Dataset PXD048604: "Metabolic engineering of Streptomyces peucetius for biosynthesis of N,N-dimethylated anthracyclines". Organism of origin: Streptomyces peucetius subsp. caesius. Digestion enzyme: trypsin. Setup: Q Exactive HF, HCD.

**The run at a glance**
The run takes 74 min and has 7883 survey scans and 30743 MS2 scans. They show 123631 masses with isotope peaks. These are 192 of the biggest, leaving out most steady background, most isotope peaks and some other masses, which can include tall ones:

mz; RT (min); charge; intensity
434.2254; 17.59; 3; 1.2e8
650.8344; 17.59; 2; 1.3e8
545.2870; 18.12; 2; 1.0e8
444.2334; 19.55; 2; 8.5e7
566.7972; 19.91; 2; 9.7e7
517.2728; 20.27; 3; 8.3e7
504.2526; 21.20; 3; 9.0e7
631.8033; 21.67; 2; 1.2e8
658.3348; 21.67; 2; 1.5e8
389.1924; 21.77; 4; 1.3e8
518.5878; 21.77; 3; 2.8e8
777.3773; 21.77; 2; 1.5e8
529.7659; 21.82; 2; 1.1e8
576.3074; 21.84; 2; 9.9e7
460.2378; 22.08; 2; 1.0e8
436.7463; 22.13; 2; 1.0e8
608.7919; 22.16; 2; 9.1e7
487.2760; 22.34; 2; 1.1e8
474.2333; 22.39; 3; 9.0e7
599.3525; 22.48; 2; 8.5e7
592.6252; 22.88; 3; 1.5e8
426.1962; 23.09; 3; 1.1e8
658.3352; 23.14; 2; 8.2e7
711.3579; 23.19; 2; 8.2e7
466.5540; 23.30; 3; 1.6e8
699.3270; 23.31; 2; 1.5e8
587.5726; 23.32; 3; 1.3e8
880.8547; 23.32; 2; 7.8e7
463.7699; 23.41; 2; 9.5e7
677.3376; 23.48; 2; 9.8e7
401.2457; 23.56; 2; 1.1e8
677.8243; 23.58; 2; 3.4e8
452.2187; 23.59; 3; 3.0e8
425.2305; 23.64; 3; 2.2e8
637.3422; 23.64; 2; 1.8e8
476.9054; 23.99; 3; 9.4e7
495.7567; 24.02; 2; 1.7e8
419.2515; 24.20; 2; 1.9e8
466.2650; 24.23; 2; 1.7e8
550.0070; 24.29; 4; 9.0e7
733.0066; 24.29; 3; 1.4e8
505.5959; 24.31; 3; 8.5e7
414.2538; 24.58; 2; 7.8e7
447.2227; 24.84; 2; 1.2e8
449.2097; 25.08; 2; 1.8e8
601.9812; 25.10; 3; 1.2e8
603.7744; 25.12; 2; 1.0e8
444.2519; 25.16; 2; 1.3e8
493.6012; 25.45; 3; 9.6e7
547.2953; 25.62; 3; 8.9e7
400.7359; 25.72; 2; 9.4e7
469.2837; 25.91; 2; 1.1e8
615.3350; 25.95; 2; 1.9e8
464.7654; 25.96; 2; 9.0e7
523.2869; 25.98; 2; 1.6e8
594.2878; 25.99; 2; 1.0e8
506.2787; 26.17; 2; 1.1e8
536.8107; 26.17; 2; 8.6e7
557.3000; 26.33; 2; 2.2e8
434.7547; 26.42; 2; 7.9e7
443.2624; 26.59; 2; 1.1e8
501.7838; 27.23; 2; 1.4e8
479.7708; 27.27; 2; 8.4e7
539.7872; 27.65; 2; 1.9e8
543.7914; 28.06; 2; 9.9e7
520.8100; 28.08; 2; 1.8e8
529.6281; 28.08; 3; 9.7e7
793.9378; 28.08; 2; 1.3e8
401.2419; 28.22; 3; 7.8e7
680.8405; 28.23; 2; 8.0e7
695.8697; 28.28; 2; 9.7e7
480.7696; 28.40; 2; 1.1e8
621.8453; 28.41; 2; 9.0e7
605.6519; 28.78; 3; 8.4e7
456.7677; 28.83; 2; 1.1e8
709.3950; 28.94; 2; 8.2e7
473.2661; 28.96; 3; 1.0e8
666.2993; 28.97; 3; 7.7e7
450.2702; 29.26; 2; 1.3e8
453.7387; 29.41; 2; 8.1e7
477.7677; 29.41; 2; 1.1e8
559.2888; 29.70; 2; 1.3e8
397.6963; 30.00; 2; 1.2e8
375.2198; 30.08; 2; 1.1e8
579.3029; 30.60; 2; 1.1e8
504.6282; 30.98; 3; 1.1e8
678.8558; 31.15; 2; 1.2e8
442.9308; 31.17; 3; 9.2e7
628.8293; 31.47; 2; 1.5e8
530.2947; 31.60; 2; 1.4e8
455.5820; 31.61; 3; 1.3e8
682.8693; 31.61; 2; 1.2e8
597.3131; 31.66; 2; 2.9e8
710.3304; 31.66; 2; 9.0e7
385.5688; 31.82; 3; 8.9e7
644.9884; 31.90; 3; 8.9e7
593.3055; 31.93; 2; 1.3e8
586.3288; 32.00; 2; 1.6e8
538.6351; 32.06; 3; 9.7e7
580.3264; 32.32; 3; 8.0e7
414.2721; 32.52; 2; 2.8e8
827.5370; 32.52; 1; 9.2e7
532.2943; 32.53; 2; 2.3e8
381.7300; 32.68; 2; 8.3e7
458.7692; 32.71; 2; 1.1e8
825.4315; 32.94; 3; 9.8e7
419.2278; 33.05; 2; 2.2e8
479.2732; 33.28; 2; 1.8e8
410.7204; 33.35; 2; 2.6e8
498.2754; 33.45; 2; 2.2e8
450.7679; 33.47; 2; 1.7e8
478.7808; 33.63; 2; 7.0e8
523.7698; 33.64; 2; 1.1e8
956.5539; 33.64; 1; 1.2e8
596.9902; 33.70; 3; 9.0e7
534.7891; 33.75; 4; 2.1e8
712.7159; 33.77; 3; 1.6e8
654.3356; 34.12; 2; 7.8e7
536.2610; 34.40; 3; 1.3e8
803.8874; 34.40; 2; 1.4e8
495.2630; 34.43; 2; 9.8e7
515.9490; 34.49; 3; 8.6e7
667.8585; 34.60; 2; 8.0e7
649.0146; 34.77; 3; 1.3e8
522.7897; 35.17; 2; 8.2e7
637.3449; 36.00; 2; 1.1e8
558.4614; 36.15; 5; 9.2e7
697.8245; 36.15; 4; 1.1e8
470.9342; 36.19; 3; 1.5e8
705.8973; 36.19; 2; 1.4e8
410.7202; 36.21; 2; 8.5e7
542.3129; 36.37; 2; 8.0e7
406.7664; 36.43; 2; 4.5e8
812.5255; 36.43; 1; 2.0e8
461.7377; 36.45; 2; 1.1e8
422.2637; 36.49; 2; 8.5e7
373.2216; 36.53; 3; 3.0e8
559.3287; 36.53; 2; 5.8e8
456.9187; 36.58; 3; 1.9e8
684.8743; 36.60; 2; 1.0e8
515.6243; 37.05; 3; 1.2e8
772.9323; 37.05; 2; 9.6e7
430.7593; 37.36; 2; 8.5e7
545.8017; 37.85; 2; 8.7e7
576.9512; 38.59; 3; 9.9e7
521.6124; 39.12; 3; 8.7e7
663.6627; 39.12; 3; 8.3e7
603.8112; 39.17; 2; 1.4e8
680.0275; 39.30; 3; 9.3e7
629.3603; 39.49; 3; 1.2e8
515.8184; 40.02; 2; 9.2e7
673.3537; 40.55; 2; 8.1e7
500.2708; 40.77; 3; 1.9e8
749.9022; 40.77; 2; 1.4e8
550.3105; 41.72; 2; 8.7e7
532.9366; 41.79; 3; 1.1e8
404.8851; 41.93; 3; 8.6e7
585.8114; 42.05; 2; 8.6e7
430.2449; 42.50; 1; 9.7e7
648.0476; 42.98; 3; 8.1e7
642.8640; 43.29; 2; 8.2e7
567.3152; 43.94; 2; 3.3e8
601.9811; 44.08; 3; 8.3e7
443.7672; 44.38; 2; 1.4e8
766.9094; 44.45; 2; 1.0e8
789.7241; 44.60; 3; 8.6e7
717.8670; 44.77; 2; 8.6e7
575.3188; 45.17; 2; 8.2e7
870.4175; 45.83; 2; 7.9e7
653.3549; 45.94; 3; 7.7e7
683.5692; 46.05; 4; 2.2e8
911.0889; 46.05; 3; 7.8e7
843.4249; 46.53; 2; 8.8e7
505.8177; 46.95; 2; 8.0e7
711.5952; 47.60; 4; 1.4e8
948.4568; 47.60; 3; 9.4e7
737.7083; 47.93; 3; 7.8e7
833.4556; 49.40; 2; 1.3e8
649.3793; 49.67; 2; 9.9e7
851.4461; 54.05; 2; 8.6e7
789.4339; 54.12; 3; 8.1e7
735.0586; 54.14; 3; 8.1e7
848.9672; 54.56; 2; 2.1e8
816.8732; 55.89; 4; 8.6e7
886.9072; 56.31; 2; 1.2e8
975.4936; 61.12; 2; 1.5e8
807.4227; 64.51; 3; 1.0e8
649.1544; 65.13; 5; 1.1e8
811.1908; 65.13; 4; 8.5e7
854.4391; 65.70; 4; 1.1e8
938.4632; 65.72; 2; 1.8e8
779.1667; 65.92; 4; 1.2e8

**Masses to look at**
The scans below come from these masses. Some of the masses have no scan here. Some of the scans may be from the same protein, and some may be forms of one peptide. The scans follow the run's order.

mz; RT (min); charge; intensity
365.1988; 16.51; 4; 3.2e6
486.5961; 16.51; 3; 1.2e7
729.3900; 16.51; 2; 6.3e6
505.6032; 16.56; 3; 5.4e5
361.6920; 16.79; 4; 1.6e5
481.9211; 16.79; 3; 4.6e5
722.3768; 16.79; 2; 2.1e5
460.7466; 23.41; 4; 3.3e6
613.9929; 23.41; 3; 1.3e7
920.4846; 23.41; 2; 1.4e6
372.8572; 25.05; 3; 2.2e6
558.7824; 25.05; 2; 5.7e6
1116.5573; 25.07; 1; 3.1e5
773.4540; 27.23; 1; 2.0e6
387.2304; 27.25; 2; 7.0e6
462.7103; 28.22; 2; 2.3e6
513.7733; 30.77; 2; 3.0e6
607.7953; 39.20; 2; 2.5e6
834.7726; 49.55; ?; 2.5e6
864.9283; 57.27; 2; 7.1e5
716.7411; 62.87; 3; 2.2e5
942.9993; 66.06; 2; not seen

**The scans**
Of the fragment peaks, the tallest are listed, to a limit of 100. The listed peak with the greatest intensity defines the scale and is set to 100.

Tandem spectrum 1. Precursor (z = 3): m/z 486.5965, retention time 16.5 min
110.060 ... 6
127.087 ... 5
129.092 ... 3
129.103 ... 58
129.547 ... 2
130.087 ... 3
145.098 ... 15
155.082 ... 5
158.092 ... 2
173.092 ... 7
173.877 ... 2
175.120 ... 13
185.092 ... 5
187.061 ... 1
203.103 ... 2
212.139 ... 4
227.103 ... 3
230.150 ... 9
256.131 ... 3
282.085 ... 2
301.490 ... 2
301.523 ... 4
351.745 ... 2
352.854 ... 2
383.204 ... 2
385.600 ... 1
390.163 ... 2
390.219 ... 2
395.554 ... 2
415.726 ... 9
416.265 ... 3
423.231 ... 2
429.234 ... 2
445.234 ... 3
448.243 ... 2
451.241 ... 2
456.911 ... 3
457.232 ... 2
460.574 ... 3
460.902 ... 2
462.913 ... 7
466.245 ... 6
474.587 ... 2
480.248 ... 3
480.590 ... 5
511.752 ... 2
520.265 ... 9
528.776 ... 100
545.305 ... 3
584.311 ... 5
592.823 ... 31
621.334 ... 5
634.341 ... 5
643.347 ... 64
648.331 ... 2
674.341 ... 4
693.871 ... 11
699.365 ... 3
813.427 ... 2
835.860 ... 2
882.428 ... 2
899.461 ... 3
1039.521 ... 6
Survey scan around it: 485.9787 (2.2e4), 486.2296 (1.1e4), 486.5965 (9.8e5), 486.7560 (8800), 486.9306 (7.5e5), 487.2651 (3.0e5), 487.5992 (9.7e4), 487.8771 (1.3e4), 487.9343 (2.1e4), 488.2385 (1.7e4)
Assignments:
y1	175.120
y3	416.265
y4	545.305
y5	674.341
y6^2	415.726
y7^2	480.248
y8^2	528.776
y9^2	592.823
y9^3	395.554
y10^2	643.347
y10^3	429.234
y11^2	693.871
y11^3	462.913
b2	173.092
y1-17	158.092
y6-17	813.427
y8-17	1039.521
y8-17^2	520.265
y9-17^2	584.311
y10-18^2	634.341
b2-18	155.082
b3-18	256.131
a2	145.098
parent-18^3	480.590
internal-TT-18	185.092
internal-TT	203.103
internal-TK-18	212.139
internal-PE	227.103
internal-TK	230.150
internal-PER	383.204
Proposed sequence: ATTKPEREEQLR (99%)

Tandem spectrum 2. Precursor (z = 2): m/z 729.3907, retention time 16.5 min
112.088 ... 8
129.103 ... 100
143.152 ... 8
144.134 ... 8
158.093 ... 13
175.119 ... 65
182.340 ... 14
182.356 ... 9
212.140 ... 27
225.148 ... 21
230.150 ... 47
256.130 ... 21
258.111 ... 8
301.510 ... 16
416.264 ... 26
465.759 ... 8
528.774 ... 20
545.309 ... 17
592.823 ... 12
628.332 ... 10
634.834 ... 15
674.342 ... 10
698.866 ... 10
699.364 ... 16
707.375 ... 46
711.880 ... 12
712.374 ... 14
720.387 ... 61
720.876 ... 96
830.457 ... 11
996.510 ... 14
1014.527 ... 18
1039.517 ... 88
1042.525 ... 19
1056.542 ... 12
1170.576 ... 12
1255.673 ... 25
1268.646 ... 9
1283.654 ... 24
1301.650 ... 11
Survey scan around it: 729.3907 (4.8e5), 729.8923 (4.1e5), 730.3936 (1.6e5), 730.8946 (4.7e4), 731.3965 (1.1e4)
The same neutral mass as scan 1, in a different charge state and at about the same time. The peaks in common include scan 1's y1, y3, y4, y5, y8^2 and y9^2.
Assignments:
y1	175.119
y3	416.264
y4	545.309
y5	674.342
y6	830.457
y8	1056.542
y8^2	528.774
y9^2	592.823
b6	628.332
b9	1042.525
b10	1170.576
b11	1283.654
y1-17	158.093
y8-17	1039.517
y10-17	1268.646
y10-17^2	634.834
b3-18	256.130
a9	1014.527
a11	1255.673
parent-18^2	720.387
parent-17^2	720.876
internal-TK-18	212.140
internal-TK	230.150
internal-EQ	258.111
immonium R-17	112.088
Proposed sequence: ATTKPEREEQLR (99%)

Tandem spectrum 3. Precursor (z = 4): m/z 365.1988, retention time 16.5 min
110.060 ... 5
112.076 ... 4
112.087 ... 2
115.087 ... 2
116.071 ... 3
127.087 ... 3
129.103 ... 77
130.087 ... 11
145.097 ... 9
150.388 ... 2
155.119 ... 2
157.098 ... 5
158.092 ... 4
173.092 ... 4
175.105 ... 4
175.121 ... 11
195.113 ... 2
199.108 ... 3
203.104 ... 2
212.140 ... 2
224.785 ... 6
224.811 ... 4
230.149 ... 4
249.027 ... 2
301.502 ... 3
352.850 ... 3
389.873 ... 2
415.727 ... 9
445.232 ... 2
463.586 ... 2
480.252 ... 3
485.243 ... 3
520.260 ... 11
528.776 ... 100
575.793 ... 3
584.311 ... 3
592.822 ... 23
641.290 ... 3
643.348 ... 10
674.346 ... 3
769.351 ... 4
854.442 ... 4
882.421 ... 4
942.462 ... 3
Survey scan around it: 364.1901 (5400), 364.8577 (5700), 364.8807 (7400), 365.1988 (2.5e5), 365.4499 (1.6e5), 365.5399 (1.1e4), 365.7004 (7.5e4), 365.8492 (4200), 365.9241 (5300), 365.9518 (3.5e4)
The same neutral mass as scan 2, at another charge and at about the same time. Shared peaks include scan 2's y1, y5, y8^2 and y9^2.
Assignments:
y1	175.121
y5	674.346
y6^2	415.727
y7^2	480.252
y8^2	528.776
y8^3	352.850
y9^2	592.822
y10^2	643.348
b2	173.092
y1-17	158.092
y7-17	942.462
y8-17^2	520.260
y9-17^2	584.311
a2	145.097
internal-TT	203.104
internal-TK-18	212.140
internal-TK	230.149
internal-PEREE	641.290
internal-PEREEQ	769.351
immonium R-17	112.087
Proposed sequence: ATTKPEREEQLR (99%)

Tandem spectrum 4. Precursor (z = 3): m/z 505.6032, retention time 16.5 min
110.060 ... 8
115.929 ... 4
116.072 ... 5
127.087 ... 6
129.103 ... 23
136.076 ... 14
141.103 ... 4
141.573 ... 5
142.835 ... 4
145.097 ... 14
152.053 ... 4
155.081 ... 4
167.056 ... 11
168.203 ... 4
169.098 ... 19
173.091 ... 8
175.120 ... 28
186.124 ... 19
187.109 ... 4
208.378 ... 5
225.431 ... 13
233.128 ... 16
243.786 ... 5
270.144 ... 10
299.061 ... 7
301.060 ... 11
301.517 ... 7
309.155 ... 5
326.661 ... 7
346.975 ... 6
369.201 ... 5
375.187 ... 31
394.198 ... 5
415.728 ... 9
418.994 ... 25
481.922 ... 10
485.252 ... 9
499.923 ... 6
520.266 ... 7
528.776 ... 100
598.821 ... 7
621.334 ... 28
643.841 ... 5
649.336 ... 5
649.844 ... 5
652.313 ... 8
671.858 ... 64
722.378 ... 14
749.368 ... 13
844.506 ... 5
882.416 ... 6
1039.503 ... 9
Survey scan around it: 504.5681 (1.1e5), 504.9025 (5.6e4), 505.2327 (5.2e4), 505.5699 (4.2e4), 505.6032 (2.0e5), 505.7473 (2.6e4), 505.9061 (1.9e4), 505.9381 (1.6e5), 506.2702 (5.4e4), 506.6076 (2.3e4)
Relative to scan 1, the neutral mass is about 57.02 Da heavier. The peaks in common include that scan's b2, y1, y6^2 and y8^2. Moved by the same mass, divided by the ion's charge: that scan's y9^2 to 621.334, y10^2 to 671.858, y11^2 to 722.378, y11^3 to 481.922.
Assignments:
y1	175.120
y6^2	415.728
y8^2	528.776
y9^2	621.334
y10^2	671.858
y11^2	722.378
y11^3	481.922
b2	173.091
y8-17^2	520.266
b2-18	155.081
b5-17^2	270.144
a2	145.097
parent-17^3	499.923
Proposed sequence: ATTK[+57.0215]PEREEQLR (75%)

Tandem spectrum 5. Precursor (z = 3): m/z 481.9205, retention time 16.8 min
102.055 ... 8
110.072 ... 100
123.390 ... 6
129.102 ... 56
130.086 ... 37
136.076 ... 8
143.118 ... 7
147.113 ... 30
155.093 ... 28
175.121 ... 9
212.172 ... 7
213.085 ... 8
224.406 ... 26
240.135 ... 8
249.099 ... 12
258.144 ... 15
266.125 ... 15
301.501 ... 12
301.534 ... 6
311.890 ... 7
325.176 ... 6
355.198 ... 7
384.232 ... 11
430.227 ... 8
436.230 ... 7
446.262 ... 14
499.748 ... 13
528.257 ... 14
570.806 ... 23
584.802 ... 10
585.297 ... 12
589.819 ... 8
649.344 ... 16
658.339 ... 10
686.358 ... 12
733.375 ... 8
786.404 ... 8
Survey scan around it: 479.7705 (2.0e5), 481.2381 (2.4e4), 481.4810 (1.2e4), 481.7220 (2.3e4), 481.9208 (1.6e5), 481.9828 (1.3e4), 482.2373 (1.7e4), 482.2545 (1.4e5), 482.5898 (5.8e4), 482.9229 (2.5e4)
Assignments:
y1	147.113
y4	446.262
y6	658.339
y10^2	589.819
y11^3	436.230
b2	266.125
b5	649.344
b5^2	325.176
b6	786.404
b8^2	499.748
b9^2	528.257
b10^2	584.802
y1-18	129.102
y1-17	130.086
y2-18	258.144
b2-17	249.099
internal-PD	213.085
internal-LNR	384.232
immonium E	102.055
immonium H	110.072
Proposed sequence: HQLNRHPDGLEK (99%)
From: NADH-quinone oxidoreductase subunit I (nuoI, A0ABY6I9Q6)

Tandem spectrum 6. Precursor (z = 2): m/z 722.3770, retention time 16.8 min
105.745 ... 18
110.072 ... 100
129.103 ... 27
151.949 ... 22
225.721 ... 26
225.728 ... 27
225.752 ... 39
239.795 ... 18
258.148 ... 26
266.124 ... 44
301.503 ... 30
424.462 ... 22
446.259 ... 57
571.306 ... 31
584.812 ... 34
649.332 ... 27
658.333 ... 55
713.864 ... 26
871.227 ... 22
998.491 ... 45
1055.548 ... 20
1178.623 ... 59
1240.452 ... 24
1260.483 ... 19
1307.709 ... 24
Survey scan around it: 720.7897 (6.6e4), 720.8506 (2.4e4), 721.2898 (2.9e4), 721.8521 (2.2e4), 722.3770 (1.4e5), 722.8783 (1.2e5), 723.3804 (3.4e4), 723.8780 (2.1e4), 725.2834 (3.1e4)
The same neutral mass as scan 5, at another charge and at about the same time. The peaks in common include scan 5's b2, b10^2, y4 and y6.
Assignments:
y4	446.259
y6	658.333
y10	1178.623
b2	266.124
b8	998.491
b10^2	584.812
b11^2	649.332
y1-18	129.103
y2-18	258.148
parent-17^2	713.864
immonium H	110.072
Proposed sequence: HQLNRHPDGLEK (90%)
From: NADH-quinone oxidoreductase subunit I (nuoI, A0ABY6I9Q6)

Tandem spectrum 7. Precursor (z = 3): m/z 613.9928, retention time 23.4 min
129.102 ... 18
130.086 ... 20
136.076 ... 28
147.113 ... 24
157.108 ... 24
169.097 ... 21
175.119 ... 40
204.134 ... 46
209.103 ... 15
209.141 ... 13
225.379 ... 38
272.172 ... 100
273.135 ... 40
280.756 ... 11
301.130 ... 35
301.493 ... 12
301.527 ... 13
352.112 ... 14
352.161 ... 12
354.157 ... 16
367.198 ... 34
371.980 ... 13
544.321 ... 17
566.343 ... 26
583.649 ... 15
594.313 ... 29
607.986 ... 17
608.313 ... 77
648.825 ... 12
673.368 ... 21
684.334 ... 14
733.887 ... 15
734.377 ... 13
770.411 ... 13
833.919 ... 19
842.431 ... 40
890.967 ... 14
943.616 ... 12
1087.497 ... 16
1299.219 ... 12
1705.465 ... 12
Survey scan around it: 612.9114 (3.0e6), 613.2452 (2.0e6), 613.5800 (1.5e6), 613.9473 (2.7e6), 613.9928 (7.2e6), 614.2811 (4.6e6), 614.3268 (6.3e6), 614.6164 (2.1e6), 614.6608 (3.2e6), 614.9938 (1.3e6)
Assignments:
y1	175.119
y5	544.321
y6	673.368
y16^2	842.431
b6	566.343
b12^2	648.825
b13^2	684.334
b14^2	733.887
y1-18	157.108
y9-17	1087.497
y16-17^2	833.919
parent-18^3	607.986
parent-17^3	608.313
Proposed sequence: RPAAAVVAC[+57.0215]RDEAVAQR (90%)
From: Glycerol-3-phosphate dehydrogenase [NAD(P)+] (gpsA, A0ABY6IG04)

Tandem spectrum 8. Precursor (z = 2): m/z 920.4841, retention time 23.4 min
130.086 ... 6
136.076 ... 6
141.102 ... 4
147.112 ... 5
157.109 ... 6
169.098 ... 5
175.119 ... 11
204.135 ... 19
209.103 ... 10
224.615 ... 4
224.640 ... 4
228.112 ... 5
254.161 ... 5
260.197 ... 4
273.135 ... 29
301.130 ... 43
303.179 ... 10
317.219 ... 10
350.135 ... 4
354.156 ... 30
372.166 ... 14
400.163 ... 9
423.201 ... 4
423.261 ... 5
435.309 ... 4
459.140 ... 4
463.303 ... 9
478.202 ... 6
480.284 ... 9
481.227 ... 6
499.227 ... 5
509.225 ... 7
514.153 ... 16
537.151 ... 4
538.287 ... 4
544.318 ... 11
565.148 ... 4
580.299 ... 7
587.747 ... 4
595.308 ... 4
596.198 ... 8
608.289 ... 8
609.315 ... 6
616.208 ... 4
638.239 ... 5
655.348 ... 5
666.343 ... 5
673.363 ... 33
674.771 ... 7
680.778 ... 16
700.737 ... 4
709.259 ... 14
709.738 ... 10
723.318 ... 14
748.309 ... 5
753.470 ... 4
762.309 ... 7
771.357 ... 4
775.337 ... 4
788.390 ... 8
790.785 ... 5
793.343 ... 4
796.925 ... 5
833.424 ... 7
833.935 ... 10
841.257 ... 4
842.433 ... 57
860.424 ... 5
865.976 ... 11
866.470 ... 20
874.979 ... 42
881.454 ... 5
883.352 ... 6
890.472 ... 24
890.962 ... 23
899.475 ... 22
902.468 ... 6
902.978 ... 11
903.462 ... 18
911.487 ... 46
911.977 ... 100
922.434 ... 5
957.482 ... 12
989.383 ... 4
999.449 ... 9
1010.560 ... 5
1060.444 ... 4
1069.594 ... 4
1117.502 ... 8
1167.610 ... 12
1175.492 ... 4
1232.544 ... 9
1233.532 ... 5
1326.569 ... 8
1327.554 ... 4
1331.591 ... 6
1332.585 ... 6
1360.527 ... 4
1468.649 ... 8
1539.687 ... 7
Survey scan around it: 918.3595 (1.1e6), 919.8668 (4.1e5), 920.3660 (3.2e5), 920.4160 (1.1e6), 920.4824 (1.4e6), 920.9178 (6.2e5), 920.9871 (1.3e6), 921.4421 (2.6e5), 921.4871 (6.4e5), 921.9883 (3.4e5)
The same neutral mass as scan 7, at another charge and at about the same time. Shared peaks include that scan's y1, y5, y6 and y16^2.
Assignments:
y1	175.119
y2	303.179
y5	544.318
y6	673.363
y7	788.390
y16^2	842.433
b2	254.161
b11	1167.610
b16^2	833.424
y1-18	157.109
y6-18	655.348
y7-17	771.357
parent-18^2	911.487
parent-17^2	911.977
Proposed sequence: RPAAAVVAC[+57.0215]RDEAVAQR (90%)
From: Glycerol-3-phosphate dehydrogenase [NAD(P)+] (gpsA, A0ABY6IG04)

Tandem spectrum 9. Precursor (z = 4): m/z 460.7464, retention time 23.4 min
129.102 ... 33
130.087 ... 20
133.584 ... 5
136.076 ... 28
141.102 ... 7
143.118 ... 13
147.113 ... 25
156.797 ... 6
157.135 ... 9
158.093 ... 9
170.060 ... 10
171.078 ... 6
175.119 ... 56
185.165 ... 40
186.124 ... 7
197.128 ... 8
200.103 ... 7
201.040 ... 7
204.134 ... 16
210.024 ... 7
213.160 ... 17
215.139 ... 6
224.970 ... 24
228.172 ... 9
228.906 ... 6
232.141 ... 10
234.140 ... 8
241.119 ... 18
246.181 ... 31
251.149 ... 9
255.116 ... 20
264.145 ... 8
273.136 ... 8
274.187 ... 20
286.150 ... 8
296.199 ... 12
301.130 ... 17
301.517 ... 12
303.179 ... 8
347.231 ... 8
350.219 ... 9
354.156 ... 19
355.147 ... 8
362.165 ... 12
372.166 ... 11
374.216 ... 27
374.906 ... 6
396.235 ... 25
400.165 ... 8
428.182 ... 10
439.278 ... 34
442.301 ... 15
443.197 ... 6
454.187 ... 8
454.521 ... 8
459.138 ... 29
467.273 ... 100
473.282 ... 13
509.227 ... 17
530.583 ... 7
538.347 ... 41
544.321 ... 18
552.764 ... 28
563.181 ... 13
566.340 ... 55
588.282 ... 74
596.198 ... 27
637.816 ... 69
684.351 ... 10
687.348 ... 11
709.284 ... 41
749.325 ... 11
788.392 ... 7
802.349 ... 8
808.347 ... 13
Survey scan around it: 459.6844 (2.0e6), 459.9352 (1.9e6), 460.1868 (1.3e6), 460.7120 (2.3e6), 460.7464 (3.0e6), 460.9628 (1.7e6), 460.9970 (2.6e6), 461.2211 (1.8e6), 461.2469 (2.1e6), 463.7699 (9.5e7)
Same neutral mass as scan 7, at another charge and at about the same time. Shared peaks include that scan's b6, y1 and y5.
Assignments:
y1	175.119
y2	303.179
y3	374.216
y4	473.282
y5	544.321
y7	788.392
y9^2	552.764
y10^2	588.282
y11^2	637.816
y12^2	687.348
b4	396.235
b5	467.273
b5^2	234.140
b6	566.340
b13^2	684.351
y1-17	158.093
y2-17	286.150
a5	439.278
a6	538.347
Proposed sequence: RPAAAVVAC[+57.0215]RDEAVAQR (99%)
From: Glycerol-3-phosphate dehydrogenase [NAD(P)+] (gpsA, A0ABY6IG04)

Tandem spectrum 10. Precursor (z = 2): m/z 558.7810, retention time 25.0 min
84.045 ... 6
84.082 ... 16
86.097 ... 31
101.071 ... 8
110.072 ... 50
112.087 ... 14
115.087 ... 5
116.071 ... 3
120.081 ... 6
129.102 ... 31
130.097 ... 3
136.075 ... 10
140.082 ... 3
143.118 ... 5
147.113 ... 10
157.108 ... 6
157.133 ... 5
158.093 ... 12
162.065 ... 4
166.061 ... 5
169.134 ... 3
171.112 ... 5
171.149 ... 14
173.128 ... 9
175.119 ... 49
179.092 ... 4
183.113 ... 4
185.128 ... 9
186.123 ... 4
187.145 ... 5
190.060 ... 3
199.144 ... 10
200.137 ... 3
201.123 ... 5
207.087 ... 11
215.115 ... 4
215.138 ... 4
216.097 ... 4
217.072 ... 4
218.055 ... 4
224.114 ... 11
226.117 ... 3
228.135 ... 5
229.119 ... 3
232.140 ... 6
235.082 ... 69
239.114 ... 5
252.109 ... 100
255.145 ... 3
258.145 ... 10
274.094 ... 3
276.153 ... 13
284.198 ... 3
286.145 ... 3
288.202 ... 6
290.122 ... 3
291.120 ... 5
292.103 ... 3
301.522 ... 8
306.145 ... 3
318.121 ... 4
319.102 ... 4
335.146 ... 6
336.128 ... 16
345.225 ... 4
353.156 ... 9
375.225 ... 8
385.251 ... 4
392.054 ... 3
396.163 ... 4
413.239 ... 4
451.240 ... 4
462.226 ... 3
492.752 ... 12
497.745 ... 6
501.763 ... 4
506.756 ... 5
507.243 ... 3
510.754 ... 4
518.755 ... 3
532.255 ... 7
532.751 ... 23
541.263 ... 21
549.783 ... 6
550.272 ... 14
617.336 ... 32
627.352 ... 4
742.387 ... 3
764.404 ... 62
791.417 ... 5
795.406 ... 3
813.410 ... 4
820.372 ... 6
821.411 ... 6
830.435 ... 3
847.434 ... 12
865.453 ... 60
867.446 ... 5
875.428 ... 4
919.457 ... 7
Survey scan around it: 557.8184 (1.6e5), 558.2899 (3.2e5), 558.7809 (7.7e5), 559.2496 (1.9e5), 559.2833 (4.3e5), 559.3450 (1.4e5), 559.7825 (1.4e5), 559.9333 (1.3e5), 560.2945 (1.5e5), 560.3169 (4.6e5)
Assignments:
y1	175.119
y2	232.140
y3	345.225
y6	617.336
y7	764.404
y8	865.453
y9^2	501.763
b2	252.109
b3	353.156
y1-18	157.108
y1-17	158.093
y2-17	215.115
y8-18	847.434
y9-18^2	492.752
b2-17	235.082
b3-18	335.146
b3-17	336.128
a2	224.114
parent-17^2	550.272
internal-LG-28	143.118
internal-LG	171.112
internal-TN	216.097
internal-NL	228.135
internal-HT	239.114
internal-TFG	306.145
immonium L/I	86.097
immonium H	110.072
immonium R-17	112.087
immonium F	120.081
Proposed sequence: NHTFGTNLGR (99%)
From: Glycerol-3-phosphate dehydrogenase [NAD(P)+] (gpsA, A0ABY6IG04)

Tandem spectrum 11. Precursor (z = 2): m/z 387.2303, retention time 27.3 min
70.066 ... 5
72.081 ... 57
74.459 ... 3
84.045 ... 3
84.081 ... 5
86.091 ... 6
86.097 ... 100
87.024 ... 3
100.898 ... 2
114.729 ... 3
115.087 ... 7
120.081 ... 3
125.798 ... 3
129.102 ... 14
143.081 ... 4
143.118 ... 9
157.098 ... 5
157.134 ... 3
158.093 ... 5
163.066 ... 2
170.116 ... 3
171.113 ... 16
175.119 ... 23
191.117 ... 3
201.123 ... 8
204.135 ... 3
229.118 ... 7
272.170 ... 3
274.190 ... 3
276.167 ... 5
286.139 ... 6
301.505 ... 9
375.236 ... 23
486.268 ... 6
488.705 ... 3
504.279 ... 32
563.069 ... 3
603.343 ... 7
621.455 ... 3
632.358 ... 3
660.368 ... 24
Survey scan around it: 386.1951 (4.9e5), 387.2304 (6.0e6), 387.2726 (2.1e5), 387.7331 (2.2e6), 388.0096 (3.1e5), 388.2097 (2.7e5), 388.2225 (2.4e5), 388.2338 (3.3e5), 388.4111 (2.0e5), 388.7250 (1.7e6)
Assignments:
y1	175.119
y2	276.167
y3	375.236
y4	504.279
y5	603.343
y6	660.368
b2	171.113
y1-17	158.093
y4-18	486.268
a2	143.118
internal-GV-28	129.102
internal-GV	157.098
internal-VT	201.123
internal-VE	229.118
internal-GVE	286.139
immonium V	72.081
immonium E-18	84.045
immonium L/I	86.097
Proposed sequence: LGVEVTR (99%)

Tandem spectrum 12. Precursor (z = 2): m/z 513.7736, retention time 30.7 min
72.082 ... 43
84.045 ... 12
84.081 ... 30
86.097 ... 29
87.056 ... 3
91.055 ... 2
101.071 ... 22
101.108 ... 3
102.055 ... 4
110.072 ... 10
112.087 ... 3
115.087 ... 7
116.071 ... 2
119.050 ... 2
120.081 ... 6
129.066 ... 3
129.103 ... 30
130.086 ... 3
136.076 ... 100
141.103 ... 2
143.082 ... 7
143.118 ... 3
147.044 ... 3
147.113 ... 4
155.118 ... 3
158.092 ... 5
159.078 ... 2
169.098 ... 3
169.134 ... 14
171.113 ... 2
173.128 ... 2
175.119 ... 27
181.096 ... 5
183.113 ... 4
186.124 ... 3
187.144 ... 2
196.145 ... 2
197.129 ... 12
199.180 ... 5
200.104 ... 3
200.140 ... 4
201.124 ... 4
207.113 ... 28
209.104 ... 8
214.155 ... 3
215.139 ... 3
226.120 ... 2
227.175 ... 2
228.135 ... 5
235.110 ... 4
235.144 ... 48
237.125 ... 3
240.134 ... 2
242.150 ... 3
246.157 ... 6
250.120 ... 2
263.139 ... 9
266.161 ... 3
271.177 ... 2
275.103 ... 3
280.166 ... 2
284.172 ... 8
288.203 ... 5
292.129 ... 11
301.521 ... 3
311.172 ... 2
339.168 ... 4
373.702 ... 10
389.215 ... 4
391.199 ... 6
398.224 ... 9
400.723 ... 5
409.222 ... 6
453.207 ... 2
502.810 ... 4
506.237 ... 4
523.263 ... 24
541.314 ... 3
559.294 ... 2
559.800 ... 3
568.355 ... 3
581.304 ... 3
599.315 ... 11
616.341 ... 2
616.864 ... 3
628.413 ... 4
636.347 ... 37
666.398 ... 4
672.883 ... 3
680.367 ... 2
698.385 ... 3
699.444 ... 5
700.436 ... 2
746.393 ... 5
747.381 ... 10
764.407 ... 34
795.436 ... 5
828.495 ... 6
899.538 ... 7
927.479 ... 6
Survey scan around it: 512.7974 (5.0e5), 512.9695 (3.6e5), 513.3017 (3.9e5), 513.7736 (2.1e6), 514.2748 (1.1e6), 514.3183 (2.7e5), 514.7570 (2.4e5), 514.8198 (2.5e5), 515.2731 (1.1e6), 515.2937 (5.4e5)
Assignments:
y1	175.119
y2	246.157
y3	409.222
y4	523.263
y5	636.347
y6	764.407
y7	927.479
b2	263.139
b3	391.199
y1-17	158.092
y4-17	506.237
y6-17	747.381
a2	235.144
internal-IN-28	200.140
internal-YA-28	207.113
internal-QI-28	214.155
internal-IN	228.135
internal-YA	235.110
internal-QI	242.150
internal-YQ	292.129
immonium V	72.082
immonium Q-17	84.045
immonium L/I	86.097
immonium N	87.056
immonium Q	101.071
immonium R-17	112.087
immonium Y	136.076
Proposed sequence: VYQINYAR (99%)
From: NADH-quinone oxidoreductase subunit I (nuoI, A0ABY6I9Q6)

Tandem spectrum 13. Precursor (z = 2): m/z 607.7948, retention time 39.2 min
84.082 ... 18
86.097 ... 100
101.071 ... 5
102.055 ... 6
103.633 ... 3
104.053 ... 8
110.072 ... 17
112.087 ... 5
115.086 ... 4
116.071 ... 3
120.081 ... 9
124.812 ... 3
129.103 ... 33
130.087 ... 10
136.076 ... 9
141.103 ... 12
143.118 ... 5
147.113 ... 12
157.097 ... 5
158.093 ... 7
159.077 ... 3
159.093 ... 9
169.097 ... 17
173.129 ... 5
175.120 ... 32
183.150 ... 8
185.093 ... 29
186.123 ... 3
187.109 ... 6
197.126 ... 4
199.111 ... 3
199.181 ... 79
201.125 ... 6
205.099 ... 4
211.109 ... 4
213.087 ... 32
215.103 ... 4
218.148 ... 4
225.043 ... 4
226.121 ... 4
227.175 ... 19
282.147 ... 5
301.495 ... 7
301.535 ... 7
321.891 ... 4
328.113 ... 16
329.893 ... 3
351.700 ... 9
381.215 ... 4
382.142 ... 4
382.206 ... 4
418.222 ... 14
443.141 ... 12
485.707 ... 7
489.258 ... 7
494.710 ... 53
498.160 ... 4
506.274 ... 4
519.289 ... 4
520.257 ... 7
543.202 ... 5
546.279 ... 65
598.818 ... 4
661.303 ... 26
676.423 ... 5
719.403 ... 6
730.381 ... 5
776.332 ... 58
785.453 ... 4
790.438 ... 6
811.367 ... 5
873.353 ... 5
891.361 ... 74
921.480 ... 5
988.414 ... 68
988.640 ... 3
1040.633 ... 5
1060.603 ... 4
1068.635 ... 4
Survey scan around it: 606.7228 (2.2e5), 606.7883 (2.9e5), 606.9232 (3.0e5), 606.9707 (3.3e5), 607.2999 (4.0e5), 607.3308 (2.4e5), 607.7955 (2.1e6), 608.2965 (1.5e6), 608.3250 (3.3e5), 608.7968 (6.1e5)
Assignments:
y1	175.120
y3	418.222
y4	489.258
y5	546.279
y6	661.303
y7	776.332
y8	891.361
y9	988.414
y9^2	494.710
b2	227.175
y1-17	158.093
y8-18	873.353
y9-18^2	485.707
a2	199.181
internal-PD-28	185.093
internal-PD	213.087
internal-PDD	328.113
internal-PDDD	443.141
immonium L/I	86.097
immonium R-17	112.087
immonium W	159.093
Proposed sequence: LLPDDDGAGWR (99%)

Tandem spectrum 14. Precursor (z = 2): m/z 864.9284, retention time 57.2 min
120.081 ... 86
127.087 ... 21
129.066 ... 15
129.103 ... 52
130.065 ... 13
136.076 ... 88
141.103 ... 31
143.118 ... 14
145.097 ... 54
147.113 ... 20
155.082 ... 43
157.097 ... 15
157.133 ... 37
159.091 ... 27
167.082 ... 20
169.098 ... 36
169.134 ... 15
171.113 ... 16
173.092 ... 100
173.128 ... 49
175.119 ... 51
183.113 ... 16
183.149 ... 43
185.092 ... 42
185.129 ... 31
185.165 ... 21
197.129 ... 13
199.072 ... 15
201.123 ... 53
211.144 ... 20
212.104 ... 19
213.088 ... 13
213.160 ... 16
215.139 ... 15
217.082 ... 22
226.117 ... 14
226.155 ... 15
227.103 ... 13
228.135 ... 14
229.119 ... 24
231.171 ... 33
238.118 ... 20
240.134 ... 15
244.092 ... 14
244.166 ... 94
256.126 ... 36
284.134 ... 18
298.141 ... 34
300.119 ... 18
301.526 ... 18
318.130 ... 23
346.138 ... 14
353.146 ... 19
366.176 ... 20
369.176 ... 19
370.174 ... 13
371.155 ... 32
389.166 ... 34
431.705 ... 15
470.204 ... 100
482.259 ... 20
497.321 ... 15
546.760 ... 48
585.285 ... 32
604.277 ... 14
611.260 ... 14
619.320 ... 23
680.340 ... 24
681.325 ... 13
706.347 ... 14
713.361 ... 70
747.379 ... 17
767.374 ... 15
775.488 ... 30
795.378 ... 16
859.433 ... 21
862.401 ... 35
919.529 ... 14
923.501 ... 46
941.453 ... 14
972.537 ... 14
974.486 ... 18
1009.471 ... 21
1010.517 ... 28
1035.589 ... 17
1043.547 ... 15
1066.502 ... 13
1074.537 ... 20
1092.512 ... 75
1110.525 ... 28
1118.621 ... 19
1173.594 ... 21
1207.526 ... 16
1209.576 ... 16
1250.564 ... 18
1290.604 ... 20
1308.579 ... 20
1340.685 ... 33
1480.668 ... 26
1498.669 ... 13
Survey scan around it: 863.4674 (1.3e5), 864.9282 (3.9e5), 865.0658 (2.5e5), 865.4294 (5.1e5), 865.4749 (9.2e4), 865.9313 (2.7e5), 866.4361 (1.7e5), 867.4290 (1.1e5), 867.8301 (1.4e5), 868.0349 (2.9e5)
Assignments:
y2	231.171
y8	859.433
y10	1043.547
y13	1340.685
b2	173.092
b4	389.166
b13	1250.564
b15	1498.669
y2-18	213.160
b2-18	155.082
b3-18	256.126
b4-18	371.155
b15-18	1480.668
a2	145.097
immonium F	120.081
Proposed sequence: ATTDPAEALHGADFTVL (80%)
From: Glycerol-3-phosphate dehydrogenase [NAD(P)+] (gpsA, A0ABY6IG04), if the peptide is right

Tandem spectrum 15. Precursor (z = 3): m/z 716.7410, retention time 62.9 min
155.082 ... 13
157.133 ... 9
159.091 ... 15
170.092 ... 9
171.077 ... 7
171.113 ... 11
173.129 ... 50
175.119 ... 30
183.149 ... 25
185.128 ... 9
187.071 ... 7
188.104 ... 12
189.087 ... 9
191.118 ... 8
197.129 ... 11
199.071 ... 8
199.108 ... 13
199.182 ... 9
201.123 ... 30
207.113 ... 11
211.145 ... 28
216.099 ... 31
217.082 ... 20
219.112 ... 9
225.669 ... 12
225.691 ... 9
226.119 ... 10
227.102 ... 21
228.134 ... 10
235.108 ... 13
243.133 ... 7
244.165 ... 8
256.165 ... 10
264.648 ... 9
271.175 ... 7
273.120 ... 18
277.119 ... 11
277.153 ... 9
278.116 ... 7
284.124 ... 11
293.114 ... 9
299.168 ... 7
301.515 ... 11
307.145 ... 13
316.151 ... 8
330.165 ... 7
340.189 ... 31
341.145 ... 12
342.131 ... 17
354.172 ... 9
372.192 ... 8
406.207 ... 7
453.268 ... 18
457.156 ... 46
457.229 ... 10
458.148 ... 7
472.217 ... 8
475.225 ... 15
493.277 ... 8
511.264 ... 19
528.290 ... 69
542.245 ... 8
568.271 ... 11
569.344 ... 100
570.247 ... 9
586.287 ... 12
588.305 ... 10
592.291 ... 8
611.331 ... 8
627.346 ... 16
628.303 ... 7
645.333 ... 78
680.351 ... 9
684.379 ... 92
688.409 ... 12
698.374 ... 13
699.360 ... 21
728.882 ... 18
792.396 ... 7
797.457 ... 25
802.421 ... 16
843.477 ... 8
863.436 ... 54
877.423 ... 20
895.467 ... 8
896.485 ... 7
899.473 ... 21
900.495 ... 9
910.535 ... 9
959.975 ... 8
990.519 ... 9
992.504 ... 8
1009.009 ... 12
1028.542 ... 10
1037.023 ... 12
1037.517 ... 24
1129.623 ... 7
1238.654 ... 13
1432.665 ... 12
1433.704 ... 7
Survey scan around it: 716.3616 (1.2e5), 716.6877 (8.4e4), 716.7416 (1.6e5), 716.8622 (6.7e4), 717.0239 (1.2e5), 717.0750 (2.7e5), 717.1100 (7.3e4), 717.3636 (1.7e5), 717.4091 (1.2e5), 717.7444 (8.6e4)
Assignments:
y1	175.119
y5	528.290
y5^2	264.648
y6	627.346
y7	684.379
y8	797.457
y9	910.535
b2	201.123
b8	899.473
b11	1238.654
y5-17	511.264
b11-17^2	611.331
a2	173.129
internal-PGA	226.119
internal-ELPL	453.268
Proposed sequence: TVKDNVELPLEILGVPGAQR (90%)

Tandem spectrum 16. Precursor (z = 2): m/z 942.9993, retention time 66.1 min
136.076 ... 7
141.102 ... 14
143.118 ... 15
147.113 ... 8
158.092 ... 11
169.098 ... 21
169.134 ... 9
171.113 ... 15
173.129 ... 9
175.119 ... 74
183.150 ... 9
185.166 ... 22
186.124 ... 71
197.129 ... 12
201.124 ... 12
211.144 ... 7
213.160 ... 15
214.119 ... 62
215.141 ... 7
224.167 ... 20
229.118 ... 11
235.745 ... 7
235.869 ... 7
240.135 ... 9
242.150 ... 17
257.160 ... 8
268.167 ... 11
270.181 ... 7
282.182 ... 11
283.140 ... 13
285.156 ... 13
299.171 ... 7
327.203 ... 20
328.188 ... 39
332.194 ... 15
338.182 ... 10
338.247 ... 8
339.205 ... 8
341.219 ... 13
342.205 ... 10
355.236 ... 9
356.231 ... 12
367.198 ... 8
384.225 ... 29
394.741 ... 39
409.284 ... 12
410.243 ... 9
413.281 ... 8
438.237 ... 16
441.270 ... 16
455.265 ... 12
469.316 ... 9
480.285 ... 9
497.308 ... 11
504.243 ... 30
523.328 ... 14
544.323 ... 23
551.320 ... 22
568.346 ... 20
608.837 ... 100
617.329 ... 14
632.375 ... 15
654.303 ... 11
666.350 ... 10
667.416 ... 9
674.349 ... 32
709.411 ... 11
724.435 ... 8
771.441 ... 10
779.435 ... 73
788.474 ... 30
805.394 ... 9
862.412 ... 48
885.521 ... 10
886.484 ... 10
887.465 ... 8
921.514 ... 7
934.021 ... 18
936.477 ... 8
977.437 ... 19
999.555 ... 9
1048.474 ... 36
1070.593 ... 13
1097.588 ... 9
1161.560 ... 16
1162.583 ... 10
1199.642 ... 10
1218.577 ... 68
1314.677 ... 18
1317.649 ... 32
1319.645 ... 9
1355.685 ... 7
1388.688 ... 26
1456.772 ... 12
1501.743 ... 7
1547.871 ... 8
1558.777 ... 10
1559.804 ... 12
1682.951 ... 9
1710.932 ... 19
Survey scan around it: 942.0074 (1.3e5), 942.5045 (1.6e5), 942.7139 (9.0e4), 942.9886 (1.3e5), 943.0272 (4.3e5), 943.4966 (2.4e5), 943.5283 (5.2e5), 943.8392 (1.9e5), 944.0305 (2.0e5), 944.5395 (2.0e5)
Assignments:
y1	147.113
y3	332.194
y5	504.243
y6	617.329
y7	674.349
y8	805.394
y9	862.412
y10	977.437
y11	1048.474
y12	1161.560
y13	1218.577
y14	1317.649
y15	1388.688
b2	214.119
b3	327.203
b4	384.225
b5	497.308
b6	568.346
b7	667.416
b8	724.435
y2-17	201.124
b4-17	367.198
b5-17	480.285
b6-17	551.320
a2	186.124
a4	356.231
a5	469.316
internal-GLA	242.150
internal-VIG	270.181
internal-GLAV	341.219
internal-IGLA	355.236
Proposed sequence: NVIGLAVGIADGMGLGDNAK (99%)
From: Glycerol-3-phosphate dehydrogenase [NAD(P)+] (gpsA, A0ABY6IG04)

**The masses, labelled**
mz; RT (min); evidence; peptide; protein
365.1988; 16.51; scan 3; ATTKPEREEQLR; -
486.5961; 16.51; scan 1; ATTKPEREEQLR; -
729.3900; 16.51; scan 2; ATTKPEREEQLR; -
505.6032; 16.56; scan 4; ATTK[+57.0215]PEREEQLR (uncertain); -
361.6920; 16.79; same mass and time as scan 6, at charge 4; HQLNRHPDGLEK; nuoI
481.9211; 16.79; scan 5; HQLNRHPDGLEK; nuoI
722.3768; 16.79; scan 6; HQLNRHPDGLEK; nuoI
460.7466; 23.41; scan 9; RPAAAVVAC[+57.0215]RDEAVAQR; gpsA
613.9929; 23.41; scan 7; RPAAAVVAC[+57.0215]RDEAVAQR; gpsA
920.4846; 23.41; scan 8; RPAAAVVAC[+57.0215]RDEAVAQR; gpsA
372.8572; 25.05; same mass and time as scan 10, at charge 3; NHTFGTNLGR; gpsA
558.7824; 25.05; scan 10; NHTFGTNLGR; gpsA
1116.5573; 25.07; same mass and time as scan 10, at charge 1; NHTFGTNLGR; gpsA
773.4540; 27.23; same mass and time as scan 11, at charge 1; LGVEVTR; -
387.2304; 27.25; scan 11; LGVEVTR; -
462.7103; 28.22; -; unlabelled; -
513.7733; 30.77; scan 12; VYQINYAR; nuoI
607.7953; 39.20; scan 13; LLPDDDGAGWR; -
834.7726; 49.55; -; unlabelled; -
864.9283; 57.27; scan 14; ATTDPAEALHGADFTVL (uncertain); gpsA, if the peptide is right
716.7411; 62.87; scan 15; TVKDNVELPLEILGVPGAQR; -
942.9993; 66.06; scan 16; NVIGLAVGIADGMGLGDNAK; gpsA

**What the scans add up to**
- Scans 5, 6 and 12: 2 peptides of NADH-quinone oxidoreductase subunit I (nuoI, A0ABY6I9Q6). These scans cover residues 57-68 and 106-113 of its 220 residues.
- Scans 7, 8, 9, 10 and 16: 3 peptides of Glycerol-3-phosphate dehydrogenase [NAD(P)+] (gpsA, A0ABY6IG04). These scans cover residues 150-166, 195-214 and 259-268 of its 336 residues. Scan 14 may belong here too.